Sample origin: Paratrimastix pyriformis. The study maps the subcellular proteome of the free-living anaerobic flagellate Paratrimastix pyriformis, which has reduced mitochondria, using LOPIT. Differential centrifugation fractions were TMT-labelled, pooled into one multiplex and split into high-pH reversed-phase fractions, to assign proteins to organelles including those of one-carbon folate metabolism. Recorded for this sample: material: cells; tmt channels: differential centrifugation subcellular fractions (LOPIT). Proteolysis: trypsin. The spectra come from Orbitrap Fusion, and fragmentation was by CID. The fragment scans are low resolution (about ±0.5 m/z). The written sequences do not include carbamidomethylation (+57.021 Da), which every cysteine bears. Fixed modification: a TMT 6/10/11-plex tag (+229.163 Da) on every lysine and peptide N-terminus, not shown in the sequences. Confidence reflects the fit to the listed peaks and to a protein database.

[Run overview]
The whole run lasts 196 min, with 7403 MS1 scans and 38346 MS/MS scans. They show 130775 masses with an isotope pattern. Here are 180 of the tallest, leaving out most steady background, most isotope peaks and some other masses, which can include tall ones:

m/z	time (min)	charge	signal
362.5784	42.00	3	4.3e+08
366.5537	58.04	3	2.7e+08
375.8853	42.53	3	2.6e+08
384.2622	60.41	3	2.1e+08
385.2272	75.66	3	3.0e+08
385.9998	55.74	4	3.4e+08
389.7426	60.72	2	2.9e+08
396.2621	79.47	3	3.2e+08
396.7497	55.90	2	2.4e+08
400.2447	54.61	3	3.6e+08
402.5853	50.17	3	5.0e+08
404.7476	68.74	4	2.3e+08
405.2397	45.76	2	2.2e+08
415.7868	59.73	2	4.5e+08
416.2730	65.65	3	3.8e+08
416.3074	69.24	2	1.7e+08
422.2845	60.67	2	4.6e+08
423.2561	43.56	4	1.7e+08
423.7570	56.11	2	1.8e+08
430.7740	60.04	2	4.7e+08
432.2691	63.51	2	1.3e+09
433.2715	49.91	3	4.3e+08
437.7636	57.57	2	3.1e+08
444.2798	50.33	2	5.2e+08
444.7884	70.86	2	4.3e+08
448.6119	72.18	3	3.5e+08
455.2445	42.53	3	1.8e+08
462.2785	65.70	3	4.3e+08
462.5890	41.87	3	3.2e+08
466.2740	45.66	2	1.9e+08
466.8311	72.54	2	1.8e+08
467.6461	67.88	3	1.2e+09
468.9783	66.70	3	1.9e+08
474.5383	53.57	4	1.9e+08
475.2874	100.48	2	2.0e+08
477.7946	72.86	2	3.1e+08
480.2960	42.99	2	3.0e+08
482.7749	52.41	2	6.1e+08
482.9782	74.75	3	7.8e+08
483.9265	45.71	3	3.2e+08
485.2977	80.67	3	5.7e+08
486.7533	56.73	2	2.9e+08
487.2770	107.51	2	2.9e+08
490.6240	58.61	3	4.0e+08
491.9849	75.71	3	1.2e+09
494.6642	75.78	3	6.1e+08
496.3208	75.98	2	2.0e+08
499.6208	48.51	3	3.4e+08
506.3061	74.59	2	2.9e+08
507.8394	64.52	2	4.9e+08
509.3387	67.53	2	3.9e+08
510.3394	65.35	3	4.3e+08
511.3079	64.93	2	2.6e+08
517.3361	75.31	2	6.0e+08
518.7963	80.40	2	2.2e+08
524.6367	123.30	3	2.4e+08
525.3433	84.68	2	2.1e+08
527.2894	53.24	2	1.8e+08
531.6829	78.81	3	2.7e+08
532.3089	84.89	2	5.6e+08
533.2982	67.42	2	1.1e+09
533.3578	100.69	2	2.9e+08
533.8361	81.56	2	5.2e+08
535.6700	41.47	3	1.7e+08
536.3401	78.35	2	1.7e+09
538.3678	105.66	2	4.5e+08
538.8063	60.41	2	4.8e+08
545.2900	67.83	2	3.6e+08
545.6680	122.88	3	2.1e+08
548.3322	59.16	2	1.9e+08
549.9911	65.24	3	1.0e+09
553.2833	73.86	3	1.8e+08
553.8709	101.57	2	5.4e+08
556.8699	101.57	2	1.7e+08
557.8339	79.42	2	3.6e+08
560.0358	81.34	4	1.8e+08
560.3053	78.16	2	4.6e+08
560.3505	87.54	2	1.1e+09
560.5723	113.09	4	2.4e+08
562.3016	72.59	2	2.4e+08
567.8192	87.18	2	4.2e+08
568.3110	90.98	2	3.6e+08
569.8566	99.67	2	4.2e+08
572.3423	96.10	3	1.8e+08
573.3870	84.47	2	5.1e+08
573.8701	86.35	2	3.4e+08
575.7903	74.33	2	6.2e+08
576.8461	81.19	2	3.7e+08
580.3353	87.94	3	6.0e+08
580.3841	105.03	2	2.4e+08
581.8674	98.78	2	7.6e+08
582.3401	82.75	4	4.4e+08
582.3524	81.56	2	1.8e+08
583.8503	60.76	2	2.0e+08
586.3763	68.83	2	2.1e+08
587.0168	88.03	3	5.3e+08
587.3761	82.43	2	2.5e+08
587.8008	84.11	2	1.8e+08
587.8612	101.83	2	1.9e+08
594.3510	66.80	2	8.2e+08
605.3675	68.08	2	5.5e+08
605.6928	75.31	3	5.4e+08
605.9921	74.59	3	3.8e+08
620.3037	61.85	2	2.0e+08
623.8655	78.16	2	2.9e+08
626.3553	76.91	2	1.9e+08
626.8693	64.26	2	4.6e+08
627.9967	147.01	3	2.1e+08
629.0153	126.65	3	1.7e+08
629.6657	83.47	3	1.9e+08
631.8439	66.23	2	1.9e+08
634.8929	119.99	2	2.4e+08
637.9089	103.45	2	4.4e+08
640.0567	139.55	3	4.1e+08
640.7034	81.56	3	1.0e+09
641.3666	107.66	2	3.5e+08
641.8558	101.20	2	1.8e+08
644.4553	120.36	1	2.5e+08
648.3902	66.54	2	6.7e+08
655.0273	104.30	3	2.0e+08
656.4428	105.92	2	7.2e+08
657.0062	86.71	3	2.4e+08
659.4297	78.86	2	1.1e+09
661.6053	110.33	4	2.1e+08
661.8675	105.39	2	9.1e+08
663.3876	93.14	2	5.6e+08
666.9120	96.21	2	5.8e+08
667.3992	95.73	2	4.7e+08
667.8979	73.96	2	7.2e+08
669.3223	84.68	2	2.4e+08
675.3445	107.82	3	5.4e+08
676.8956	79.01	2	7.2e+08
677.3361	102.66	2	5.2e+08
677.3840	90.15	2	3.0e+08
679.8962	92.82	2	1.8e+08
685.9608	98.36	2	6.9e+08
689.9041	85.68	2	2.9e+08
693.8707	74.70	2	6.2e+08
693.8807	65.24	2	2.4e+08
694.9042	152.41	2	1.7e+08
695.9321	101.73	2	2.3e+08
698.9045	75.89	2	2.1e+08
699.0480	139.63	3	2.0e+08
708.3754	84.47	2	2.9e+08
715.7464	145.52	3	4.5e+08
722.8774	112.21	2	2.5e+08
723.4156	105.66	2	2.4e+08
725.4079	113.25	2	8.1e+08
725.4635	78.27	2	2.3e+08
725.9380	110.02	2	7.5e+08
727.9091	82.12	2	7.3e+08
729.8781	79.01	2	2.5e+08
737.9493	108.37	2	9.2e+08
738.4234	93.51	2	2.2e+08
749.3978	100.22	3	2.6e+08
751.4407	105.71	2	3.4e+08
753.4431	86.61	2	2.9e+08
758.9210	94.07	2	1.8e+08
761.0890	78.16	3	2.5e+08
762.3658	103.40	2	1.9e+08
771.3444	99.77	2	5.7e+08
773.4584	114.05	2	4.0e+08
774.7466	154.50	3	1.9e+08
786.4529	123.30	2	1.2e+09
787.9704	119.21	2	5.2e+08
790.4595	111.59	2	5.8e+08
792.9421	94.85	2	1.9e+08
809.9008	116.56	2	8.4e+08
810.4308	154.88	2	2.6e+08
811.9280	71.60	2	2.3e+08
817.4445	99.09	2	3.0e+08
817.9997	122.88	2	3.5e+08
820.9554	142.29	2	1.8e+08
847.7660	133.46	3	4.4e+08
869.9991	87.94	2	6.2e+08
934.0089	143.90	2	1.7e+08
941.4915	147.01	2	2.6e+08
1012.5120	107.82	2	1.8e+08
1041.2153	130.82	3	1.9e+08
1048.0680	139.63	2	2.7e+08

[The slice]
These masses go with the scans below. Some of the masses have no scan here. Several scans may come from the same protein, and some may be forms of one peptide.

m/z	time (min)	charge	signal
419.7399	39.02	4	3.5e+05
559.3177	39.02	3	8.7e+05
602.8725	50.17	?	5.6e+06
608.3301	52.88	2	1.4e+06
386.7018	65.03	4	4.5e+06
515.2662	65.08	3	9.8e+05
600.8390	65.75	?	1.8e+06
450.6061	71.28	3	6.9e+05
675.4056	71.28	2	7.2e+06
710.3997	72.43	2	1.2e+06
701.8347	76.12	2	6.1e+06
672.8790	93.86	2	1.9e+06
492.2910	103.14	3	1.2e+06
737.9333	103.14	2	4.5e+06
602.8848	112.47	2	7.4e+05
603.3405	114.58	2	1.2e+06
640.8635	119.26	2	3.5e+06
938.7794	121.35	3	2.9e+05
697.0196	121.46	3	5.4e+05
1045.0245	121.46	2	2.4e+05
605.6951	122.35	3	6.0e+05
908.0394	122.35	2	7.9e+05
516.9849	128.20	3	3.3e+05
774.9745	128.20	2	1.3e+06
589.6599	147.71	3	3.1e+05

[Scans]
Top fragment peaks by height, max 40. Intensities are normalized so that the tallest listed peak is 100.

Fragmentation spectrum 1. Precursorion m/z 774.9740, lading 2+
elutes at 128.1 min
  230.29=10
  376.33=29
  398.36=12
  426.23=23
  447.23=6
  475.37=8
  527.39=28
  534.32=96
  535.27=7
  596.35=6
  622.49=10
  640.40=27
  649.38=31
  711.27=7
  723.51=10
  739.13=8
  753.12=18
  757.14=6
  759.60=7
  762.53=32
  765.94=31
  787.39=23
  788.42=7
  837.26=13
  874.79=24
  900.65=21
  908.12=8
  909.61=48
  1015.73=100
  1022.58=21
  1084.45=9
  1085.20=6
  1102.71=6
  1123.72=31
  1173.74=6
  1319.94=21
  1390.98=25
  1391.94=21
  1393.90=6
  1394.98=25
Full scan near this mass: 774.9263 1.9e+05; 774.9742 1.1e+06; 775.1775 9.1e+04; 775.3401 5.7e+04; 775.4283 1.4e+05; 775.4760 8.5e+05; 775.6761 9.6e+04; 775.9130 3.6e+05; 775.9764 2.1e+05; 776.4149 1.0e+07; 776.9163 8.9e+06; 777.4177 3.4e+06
Call: PVTLFLDSAK [high]
From: Yeast cell wall synthesis Kre9/Knh1-like N-terminal domain-containing protein (PAPYR_240, A0ABQ8UV76)
Peak labels:
ion	m/z
b7	1015.73
y3	534.32
y6	909.61
y5	762.53
y8	1123.72
precursor-18^2	765.94
y4	649.38
y1	376.33
b3	527.39
b4	640.40
b5	787.39
b2	426.23
b6	900.65
y7	1022.58
a2	398.36
b4-18	622.49
y3 iso1	535.27
a5	759.60
b5 iso1	788.42
b8	1102.71
y2	447.23
b9	1173.74

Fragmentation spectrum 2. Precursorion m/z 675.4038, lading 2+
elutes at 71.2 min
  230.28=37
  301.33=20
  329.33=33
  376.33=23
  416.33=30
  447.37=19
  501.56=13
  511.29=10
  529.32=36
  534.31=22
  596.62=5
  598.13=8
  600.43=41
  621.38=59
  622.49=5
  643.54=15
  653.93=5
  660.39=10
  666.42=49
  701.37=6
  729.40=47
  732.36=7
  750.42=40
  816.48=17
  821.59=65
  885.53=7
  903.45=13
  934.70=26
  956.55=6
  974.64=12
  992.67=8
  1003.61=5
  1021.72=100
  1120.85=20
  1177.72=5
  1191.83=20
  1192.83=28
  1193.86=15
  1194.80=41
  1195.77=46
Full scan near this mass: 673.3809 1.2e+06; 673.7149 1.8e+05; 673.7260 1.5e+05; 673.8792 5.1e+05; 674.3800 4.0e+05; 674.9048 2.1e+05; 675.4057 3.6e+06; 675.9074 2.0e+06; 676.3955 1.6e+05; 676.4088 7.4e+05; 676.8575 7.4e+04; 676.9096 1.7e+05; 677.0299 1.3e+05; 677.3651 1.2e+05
Call: VSLAESSAK [high]
From: RNA-binding protein 39 (PAPYR_8472, A0ABQ8UD27)
Peak labels:
ion	m/z
y8	1021.72
y6	821.59
y4	621.38
precursor-18^2	666.42
b5	729.40
b4	600.43
y5	750.42
b3	529.32
b1	329.33
b2	416.33
y7	934.70
y1	376.33
y3	534.31
a1	301.33
y2	447.37
b6	816.48
b7	903.45
a3	501.56
b8	974.64
b3-18 or y8^2	511.29
b7-18	885.53
y5-18	732.36
b8-18	956.55
a5	701.37
y8-18	1003.61
y4 iso1	622.49

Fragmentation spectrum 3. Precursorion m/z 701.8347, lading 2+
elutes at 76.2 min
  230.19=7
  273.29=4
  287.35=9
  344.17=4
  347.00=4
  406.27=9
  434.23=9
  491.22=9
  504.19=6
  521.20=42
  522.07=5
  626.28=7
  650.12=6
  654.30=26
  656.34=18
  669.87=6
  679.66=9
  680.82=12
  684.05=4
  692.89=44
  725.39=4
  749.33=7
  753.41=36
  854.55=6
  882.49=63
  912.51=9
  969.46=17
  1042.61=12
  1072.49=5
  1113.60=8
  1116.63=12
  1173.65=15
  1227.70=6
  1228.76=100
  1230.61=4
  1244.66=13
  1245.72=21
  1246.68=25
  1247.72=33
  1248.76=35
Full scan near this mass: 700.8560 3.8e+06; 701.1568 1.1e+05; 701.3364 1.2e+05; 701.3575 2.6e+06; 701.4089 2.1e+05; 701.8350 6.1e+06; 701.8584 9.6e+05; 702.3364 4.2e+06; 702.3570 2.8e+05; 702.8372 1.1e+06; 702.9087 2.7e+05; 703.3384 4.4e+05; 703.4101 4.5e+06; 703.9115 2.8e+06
Call: GFGYVECADR [high]
From: RNA-binding protein 39 (PAPYR_8472, A0ABQ8UD27)
Peak labels:
ion	m/z
b9	1228.76
b6	882.49
precursor-18^2	692.89
y4	521.20
b5	753.41
b4	654.30
y8	969.46
y9	1116.63
b7	1042.61
b3	491.22
y7	912.51
b2	434.23
b1	287.35
a2	406.27
b8	1113.60
a4	626.28
y6	749.33
y4-17	504.19
y5	650.12
a6	854.55
y4 iso1	522.07
y3-17	344.17
a5	725.39
y2-17	273.29

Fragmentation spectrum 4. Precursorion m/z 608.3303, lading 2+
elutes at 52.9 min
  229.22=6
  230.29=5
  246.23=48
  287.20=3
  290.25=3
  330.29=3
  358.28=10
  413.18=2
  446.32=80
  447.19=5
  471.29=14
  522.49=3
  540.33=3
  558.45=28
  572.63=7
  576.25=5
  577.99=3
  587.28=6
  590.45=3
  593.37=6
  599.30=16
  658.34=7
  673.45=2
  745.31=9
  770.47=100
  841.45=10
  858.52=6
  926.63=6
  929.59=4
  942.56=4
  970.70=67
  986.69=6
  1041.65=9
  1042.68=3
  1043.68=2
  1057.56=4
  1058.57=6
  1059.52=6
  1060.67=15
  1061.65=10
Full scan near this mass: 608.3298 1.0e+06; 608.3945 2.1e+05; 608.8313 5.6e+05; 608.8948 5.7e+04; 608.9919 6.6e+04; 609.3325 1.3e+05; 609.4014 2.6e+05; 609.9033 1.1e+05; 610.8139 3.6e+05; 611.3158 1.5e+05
Call: GALSPDAEAR [high]
From: SWI/SNF chromatin-remodeling complex subunit snf22 (PAPYR_3958, A0ABQ8UT29)
Peak labels:
ion	m/z
b6	770.47
y4	446.32
b8	970.70
y2	246.23
b4	558.45
precursor-18^2	599.30
b3	471.29
b2	358.28
b7 or y8-17	841.45
b9	1041.65
y7	745.31
y6	658.34
y8	858.52
y2-17	229.22
y4 iso1	447.19
a8	942.56
y9	929.59
b1	287.20
b9 iso1	1042.68
a2	330.29
b4-18	540.33

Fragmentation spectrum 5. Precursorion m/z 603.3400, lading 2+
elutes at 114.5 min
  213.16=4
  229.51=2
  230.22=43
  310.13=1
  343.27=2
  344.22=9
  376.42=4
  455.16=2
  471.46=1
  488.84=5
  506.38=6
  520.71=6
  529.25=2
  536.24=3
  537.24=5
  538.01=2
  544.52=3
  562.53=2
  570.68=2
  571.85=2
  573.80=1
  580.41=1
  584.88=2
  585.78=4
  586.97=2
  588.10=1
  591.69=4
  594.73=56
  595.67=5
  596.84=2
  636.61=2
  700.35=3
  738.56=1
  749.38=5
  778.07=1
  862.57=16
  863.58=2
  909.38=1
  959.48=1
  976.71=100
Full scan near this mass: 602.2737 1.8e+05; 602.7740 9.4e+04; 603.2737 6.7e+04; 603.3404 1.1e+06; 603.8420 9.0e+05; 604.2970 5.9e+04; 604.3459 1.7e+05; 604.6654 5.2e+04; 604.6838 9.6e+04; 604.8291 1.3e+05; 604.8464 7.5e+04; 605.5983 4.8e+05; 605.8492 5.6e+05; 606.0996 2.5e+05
Call: LYVGSLNPN [high]
From: RNA-binding protein 39 (PAPYR_8472, A0ABQ8UD27)
Peak labels:
ion	m/z
b7	976.71
precursor-18^2	594.73
y2	230.22
b6	862.57
y3	344.22
b2	506.38
b5	749.38
y2-17	213.16
y5	544.52
y7	700.35
b1	343.27
b6 iso1	863.58

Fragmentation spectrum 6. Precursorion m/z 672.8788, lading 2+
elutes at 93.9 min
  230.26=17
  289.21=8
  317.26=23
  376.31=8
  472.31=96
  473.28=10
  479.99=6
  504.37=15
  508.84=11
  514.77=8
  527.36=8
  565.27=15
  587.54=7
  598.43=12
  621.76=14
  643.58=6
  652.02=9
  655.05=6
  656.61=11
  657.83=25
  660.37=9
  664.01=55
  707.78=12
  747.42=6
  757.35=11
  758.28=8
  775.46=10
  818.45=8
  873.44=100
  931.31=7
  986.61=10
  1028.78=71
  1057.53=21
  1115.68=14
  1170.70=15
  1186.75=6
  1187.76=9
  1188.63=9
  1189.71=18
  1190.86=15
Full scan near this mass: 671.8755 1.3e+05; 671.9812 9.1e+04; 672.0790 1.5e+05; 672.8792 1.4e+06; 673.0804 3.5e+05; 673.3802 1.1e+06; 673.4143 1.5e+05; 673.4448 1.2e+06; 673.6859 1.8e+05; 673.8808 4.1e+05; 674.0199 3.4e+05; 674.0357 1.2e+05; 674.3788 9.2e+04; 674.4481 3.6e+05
Call: SPLACDIALR [high]
From: SWI/SNF chromatin-remodeling complex subunit snf22 (PAPYR_3958, A0ABQ8UT29)
Peak labels:
ion	m/z
b6	873.44
y4	472.31
y9	1028.78
precursor-18^2	664.01
b1	317.26
b8	1057.53
b9	1170.70
b4	598.43
y4 iso1	473.28
b7	986.61
y9^2	514.77
y7	818.45
b3	527.36
a1	289.21
y5	587.54
y6	747.42

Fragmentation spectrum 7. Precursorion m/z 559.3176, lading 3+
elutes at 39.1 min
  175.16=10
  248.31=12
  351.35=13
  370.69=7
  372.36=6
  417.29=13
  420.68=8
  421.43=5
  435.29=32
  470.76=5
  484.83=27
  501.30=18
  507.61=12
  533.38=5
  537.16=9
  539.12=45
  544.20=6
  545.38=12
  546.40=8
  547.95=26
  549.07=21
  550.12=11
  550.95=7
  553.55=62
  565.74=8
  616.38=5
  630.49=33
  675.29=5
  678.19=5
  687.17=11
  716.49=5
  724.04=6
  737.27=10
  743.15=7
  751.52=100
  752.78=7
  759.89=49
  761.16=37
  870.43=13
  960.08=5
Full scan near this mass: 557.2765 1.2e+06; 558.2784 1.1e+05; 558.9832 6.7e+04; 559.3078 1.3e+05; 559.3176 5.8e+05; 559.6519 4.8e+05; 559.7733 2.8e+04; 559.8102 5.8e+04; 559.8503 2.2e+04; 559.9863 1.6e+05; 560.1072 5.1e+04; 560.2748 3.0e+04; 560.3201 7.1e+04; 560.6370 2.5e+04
Call: KREEEELER [high]
From: RNA-binding protein 39 (PAPYR_8472, A0ABQ8UD27)
Peak labels:
ion	m/z
b8^2	751.52
precursor-18^3	553.55
b6^2	630.49
b4^2	501.30
y3	417.29
y8^2	545.38
b7^2	687.17
y1	175.16
b6^3	420.68
b5^2	565.74
b2^2	372.36
y5	675.29

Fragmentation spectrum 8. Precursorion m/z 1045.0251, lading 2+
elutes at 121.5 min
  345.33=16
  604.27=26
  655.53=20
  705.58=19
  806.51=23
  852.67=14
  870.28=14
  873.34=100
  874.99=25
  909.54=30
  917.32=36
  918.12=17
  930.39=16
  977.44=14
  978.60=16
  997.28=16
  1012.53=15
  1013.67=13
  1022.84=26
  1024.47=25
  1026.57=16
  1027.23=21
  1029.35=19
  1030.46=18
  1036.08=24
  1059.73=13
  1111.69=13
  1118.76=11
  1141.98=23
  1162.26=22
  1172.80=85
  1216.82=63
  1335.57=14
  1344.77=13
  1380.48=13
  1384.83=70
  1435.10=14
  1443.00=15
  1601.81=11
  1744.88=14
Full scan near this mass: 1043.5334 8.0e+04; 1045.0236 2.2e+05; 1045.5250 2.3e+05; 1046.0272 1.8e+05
Call: DSTATPDLADQWAAEIR [high]
From: SWI/SNF chromatin-remodeling complex subunit snf22 (PAPYR_3958, A0ABQ8UT29)
Peak labels:
ion	m/z
y16^2 or y7	873.34
y10	1172.80
y12	1384.83
b10	1216.82
b7	917.32
b4	604.27
precursor-18^2	1036.08
b5	705.58
b1	345.33
b8-18	1012.53
y16	1744.88
y9	1059.73
b11	1344.77
b13	1601.81

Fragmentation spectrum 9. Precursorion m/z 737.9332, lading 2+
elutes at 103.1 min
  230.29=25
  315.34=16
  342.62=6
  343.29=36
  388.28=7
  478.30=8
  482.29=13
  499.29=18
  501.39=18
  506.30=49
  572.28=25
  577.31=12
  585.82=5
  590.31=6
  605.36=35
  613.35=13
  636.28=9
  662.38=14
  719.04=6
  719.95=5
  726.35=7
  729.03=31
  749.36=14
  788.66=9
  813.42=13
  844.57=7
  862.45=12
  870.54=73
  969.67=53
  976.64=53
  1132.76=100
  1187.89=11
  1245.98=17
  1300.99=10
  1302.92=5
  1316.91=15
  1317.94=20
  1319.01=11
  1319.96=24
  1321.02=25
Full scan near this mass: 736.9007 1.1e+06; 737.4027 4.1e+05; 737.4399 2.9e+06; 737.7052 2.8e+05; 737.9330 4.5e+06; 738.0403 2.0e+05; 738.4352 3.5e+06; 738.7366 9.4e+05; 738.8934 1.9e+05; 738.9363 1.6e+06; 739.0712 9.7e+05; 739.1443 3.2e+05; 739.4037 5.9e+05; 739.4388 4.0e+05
Relative to scan 5, this peptide measures about 269.19 Da heavier. The peaks in common include that scan's b1, b2, b5, b6 and b7. Shifted by that mass: that scan's y2 to 499.29 (y4 here), y3 to 613.35 (y5 here), y5 to 813.42 (y7 here), y7 to 969.67 (y9 here).
Call: LYVGSLNPNIR [high]
From: RNA-binding protein 39 (PAPYR_8472, A0ABQ8UD27)
Peak labels:
ion	m/z
y10	1132.76
y8	870.54
b7	976.64
y9	969.67
b2	506.30
b1	343.29
b3	605.36
precursor-18^2	729.03
y4	499.29
a1	315.34
b4	662.38
b5	749.36
y5	613.35
y7	813.42
y4-17	482.29
a3	577.31
b6	862.45
a2	478.30
y6	726.35
b6-18	844.57

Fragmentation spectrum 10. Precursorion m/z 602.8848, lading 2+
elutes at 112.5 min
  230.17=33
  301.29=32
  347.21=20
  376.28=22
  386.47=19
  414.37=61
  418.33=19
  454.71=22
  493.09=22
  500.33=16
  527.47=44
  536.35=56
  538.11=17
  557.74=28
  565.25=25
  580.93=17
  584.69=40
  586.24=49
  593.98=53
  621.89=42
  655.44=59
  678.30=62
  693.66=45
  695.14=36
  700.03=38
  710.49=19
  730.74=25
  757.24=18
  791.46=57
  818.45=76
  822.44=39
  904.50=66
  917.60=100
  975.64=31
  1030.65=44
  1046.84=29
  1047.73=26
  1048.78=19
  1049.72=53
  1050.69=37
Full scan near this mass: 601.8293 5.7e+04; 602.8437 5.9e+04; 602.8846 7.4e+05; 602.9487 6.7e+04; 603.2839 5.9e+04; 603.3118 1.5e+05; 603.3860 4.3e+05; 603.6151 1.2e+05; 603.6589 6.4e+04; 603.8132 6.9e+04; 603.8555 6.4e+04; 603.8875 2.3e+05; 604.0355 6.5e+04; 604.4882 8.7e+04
Call: ALLGAYVLR [high]
From: SWI/SNF chromatin-remodeling complex subunit snf22 (PAPYR_3958, A0ABQ8UT29)
Peak labels:
ion	m/z
b7	917.60
b6	818.45
y8	904.50
y6	678.30
b2	414.37
b5	655.44
y7	791.46
precursor-18^2	593.98
b3	527.47
b8	1030.65
b1	301.29
a2	386.47

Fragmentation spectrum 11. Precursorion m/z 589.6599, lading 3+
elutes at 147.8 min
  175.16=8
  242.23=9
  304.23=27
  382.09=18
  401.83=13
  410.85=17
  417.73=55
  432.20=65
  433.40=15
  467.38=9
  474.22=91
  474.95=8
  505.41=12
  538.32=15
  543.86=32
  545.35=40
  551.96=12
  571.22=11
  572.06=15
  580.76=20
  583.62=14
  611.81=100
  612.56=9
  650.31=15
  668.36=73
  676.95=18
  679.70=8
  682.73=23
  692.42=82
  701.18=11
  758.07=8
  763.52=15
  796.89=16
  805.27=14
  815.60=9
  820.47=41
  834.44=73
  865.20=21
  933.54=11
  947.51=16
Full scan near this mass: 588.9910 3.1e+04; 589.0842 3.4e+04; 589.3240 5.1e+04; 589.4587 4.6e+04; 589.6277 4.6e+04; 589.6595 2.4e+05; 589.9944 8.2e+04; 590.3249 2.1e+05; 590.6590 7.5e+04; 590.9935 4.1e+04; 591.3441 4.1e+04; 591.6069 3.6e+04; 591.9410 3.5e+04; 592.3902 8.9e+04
Call: GFDTLAIQFLQER [high]
From: SWI/SNF chromatin-remodeling complex subunit snf22 (PAPYR_3958, A0ABQ8UT29)
Peak labels:
ion	m/z
b9^2	611.81
b7^2	474.22
y5	692.42
b10^2	668.36
b6	834.44
y3	432.20
b6^2	417.73
y6	820.47
y4	545.35
y2	304.23
y6^2	410.85
b7	947.51
b12^2	796.89
b5	763.52
b4	650.31
b8^2	538.32
y6-18^2	401.83
y7	933.54
y7^2	467.38
y1	175.16

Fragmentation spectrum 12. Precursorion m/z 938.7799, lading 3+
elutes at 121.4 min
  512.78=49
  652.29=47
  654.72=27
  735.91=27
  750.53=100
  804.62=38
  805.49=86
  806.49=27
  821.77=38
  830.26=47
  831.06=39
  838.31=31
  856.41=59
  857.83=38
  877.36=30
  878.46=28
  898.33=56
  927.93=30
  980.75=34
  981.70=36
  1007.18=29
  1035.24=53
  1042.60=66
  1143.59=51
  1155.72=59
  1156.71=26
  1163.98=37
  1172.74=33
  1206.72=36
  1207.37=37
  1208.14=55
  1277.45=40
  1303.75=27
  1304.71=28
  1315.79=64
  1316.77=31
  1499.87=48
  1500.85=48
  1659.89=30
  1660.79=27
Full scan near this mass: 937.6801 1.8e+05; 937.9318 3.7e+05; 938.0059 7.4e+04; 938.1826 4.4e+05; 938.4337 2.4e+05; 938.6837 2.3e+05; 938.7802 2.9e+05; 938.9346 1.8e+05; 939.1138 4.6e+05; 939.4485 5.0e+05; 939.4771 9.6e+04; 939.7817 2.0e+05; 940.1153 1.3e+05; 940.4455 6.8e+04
Call: ELPEGTWICPVCHEMQELNSR [high]
From: SWI/SNF chromatin-remodeling complex subunit snf22 (PAPYR_3958, A0ABQ8UT29)
Peak labels:
ion	m/z
y12^2	750.53
b7	1042.60
b9	1315.79
b6	856.41
b8	1155.72
b15^2	1035.24
y9	1143.59
y12	1499.87
y12 iso1	1500.85
y13^2	830.26
y10^2	652.29
b19^2	1277.45
b17^2	1163.98
b9 iso1	1316.77
y7	877.36
y13	1659.89
y10 iso1	1304.71
y10	1303.75
y13 iso1	1660.79
b8 iso1	1156.71

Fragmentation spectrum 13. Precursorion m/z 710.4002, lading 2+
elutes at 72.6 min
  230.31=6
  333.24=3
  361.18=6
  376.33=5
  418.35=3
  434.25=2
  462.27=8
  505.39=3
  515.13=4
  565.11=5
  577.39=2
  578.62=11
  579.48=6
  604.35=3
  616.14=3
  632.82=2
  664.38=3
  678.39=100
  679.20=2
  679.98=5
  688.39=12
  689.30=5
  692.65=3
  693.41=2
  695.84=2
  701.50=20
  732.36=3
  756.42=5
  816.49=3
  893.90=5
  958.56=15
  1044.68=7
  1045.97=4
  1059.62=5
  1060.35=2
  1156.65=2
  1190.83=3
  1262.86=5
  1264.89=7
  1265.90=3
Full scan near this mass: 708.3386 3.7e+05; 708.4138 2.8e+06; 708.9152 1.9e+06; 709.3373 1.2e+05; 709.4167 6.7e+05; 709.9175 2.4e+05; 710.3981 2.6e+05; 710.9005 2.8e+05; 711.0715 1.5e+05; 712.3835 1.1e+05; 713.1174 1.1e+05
Call: MTPEGAVEK [high]
From: Actin (PAPYR_2282, A0ABQ8UT34)
Peak labels:
ion	m/z
precursor-18^2	701.50
y7	958.56
b4	688.39
b2	462.27
b8	1044.68
b1	361.18
y8	1059.62
b4 iso1	689.30
y1	376.33
b6	816.49
y3	604.35
y2	505.39
a1	333.24
a2	434.25

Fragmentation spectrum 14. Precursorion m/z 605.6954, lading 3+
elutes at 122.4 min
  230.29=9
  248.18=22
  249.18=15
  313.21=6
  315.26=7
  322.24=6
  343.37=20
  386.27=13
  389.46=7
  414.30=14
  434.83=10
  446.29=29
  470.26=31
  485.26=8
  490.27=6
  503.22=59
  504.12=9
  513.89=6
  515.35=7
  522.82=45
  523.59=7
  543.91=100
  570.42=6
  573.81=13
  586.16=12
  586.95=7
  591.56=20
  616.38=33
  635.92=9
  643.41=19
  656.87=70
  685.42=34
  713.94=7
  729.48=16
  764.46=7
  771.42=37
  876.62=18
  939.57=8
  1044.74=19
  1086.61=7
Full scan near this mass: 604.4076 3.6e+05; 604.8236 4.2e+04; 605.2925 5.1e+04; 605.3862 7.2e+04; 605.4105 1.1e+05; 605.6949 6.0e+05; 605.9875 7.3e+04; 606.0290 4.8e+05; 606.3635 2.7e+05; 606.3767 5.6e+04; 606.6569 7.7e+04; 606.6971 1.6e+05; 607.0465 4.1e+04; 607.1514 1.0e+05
Call: AITQQPAFLIGGTLR [high]
From: SWI/SNF chromatin-remodeling complex subunit snf22 (PAPYR_3958, A0ABQ8UT29)
Peak labels:
ion	m/z
b8^2	543.91
b10^2	656.87
y5	503.22
y10^2	522.82
b5	771.42
b11^2	685.42
y6	616.38
b7^2	470.26
y4	446.29
b9-18^2	591.56
y10	1044.74
b4	643.41
y8	876.62
y7	729.48
b2	414.30
a2	386.27
b6^2	434.83
y5 iso1	504.12
y5-18	485.26
b7	939.57
y3	389.46
b3	515.35
b12^2	713.94
b13^2	764.46
b8	1086.61
y10-18^2	513.89
b4^2	322.24

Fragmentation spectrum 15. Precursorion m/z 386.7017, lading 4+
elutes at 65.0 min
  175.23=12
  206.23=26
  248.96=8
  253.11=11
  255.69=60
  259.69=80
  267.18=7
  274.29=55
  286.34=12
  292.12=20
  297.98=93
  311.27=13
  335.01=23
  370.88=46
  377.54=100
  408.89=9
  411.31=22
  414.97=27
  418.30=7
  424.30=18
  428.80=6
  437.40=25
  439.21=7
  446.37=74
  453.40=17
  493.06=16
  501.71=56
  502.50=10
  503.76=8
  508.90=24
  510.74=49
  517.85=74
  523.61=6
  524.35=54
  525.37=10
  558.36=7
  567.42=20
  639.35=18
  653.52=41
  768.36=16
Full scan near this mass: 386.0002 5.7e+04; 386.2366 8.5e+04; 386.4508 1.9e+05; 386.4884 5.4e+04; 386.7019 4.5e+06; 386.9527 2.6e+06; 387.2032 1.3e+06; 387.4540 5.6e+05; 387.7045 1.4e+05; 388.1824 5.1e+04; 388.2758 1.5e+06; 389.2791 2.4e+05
Call: FFEDHEVHVR [high]
From: RNA-binding protein 39 (PAPYR_8472, A0ABQ8UD27)
Peak labels:
ion	m/z
b1	377.54
y7^3	297.98
y6^3	259.69
b6^2	517.85
y7^2	446.37
y4^2	255.69
y2	274.29
b2	524.35
y8^2	510.74
b3	653.52
y3^2	206.23
y7-18^2	437.40
b6-18^2	508.90
y3	411.31
b7^2	567.42
y5	639.35
b5^2	453.40
b4	768.36
y5-18^2	311.27
y1	175.23
b2 iso1	525.37
b7-18^2	558.36

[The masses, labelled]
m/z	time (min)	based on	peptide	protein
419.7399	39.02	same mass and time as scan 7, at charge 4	KREEEELER	RNA-binding protein 39 (A0ABQ8UD27)
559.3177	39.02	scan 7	KREEEELER	RNA-binding protein 39 (A0ABQ8UD27)
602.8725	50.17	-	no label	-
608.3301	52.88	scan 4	GALSPDAEAR	SWI/SNF chromatin-remodeling complex subunit snf22 (A0ABQ8UT29)
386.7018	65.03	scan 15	FFEDHEVHVR	RNA-binding protein 39 (A0ABQ8UD27)
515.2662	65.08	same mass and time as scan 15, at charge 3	FFEDHEVHVR	RNA-binding protein 39 (A0ABQ8UD27)
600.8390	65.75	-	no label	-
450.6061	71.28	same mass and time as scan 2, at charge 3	VSLAESSAK	RNA-binding protein 39 (A0ABQ8UD27)
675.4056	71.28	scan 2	VSLAESSAK	RNA-binding protein 39 (A0ABQ8UD27)
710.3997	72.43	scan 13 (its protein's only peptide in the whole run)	MTPEGAVEK	Actin (A0ABQ8UT34) (rests on one peptide)
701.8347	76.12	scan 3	GFGYVECADR	RNA-binding protein 39 (A0ABQ8UD27)
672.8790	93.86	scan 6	SPLACDIALR	SWI/SNF chromatin-remodeling complex subunit snf22 (A0ABQ8UT29)
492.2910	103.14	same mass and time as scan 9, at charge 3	LYVGSLNPNIR	RNA-binding protein 39 (A0ABQ8UD27)
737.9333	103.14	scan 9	LYVGSLNPNIR	RNA-binding protein 39 (A0ABQ8UD27)
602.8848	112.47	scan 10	ALLGAYVLR	SWI/SNF chromatin-remodeling complex subunit snf22 (A0ABQ8UT29)
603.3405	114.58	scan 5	LYVGSLNPN	RNA-binding protein 39 (A0ABQ8UD27)
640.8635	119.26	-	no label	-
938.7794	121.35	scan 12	ELPEGTWICPVCHEMQELNSR	SWI/SNF chromatin-remodeling complex subunit snf22 (A0ABQ8UT29)
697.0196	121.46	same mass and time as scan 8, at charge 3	DSTATPDLADQWAAEIR	SWI/SNF chromatin-remodeling complex subunit snf22 (A0ABQ8UT29)
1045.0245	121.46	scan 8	DSTATPDLADQWAAEIR	SWI/SNF chromatin-remodeling complex subunit snf22 (A0ABQ8UT29)
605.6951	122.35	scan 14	AITQQPAFLIGGTLR	SWI/SNF chromatin-remodeling complex subunit snf22 (A0ABQ8UT29)
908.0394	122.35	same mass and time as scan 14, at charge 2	AITQQPAFLIGGTLR	SWI/SNF chromatin-remodeling complex subunit snf22 (A0ABQ8UT29)
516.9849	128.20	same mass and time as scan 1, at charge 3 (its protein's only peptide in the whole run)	PVTLFLDSAK	Yeast cell wall synthesis Kre9/Knh1-like N-terminal domain-containing protein (A0ABQ8UV76) (rests on one peptide)
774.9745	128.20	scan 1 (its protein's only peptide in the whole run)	PVTLFLDSAK	Yeast cell wall synthesis Kre9/Knh1-like N-terminal domain-containing protein (A0ABQ8UV76) (rests on one peptide)
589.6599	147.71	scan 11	GFDTLAIQFLQER	SWI/SNF chromatin-remodeling complex subunit snf22 (A0ABQ8UT29)

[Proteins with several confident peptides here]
- Scans 2, 3, 5, 7, 9 and 15: 6 peptides of RNA-binding protein 39 (PAPYR_8472, A0ABQ8UD27). These scans cover residues 530-538, 560-569, 584-593, 645-655 and 715-723 of its 974 residues.
- Scans 4, 6, 8, 10, 11, 12 and 14: 7 peptides of SWI/SNF chromatin-remodeling complex subunit snf22 (PAPYR_3958, A0ABQ8UT29). These scans cover residues 105-125, 199-211, 366-375, 533-547, 1129-1137, 1248-1264 and 1802-1811 of its 2025 residues.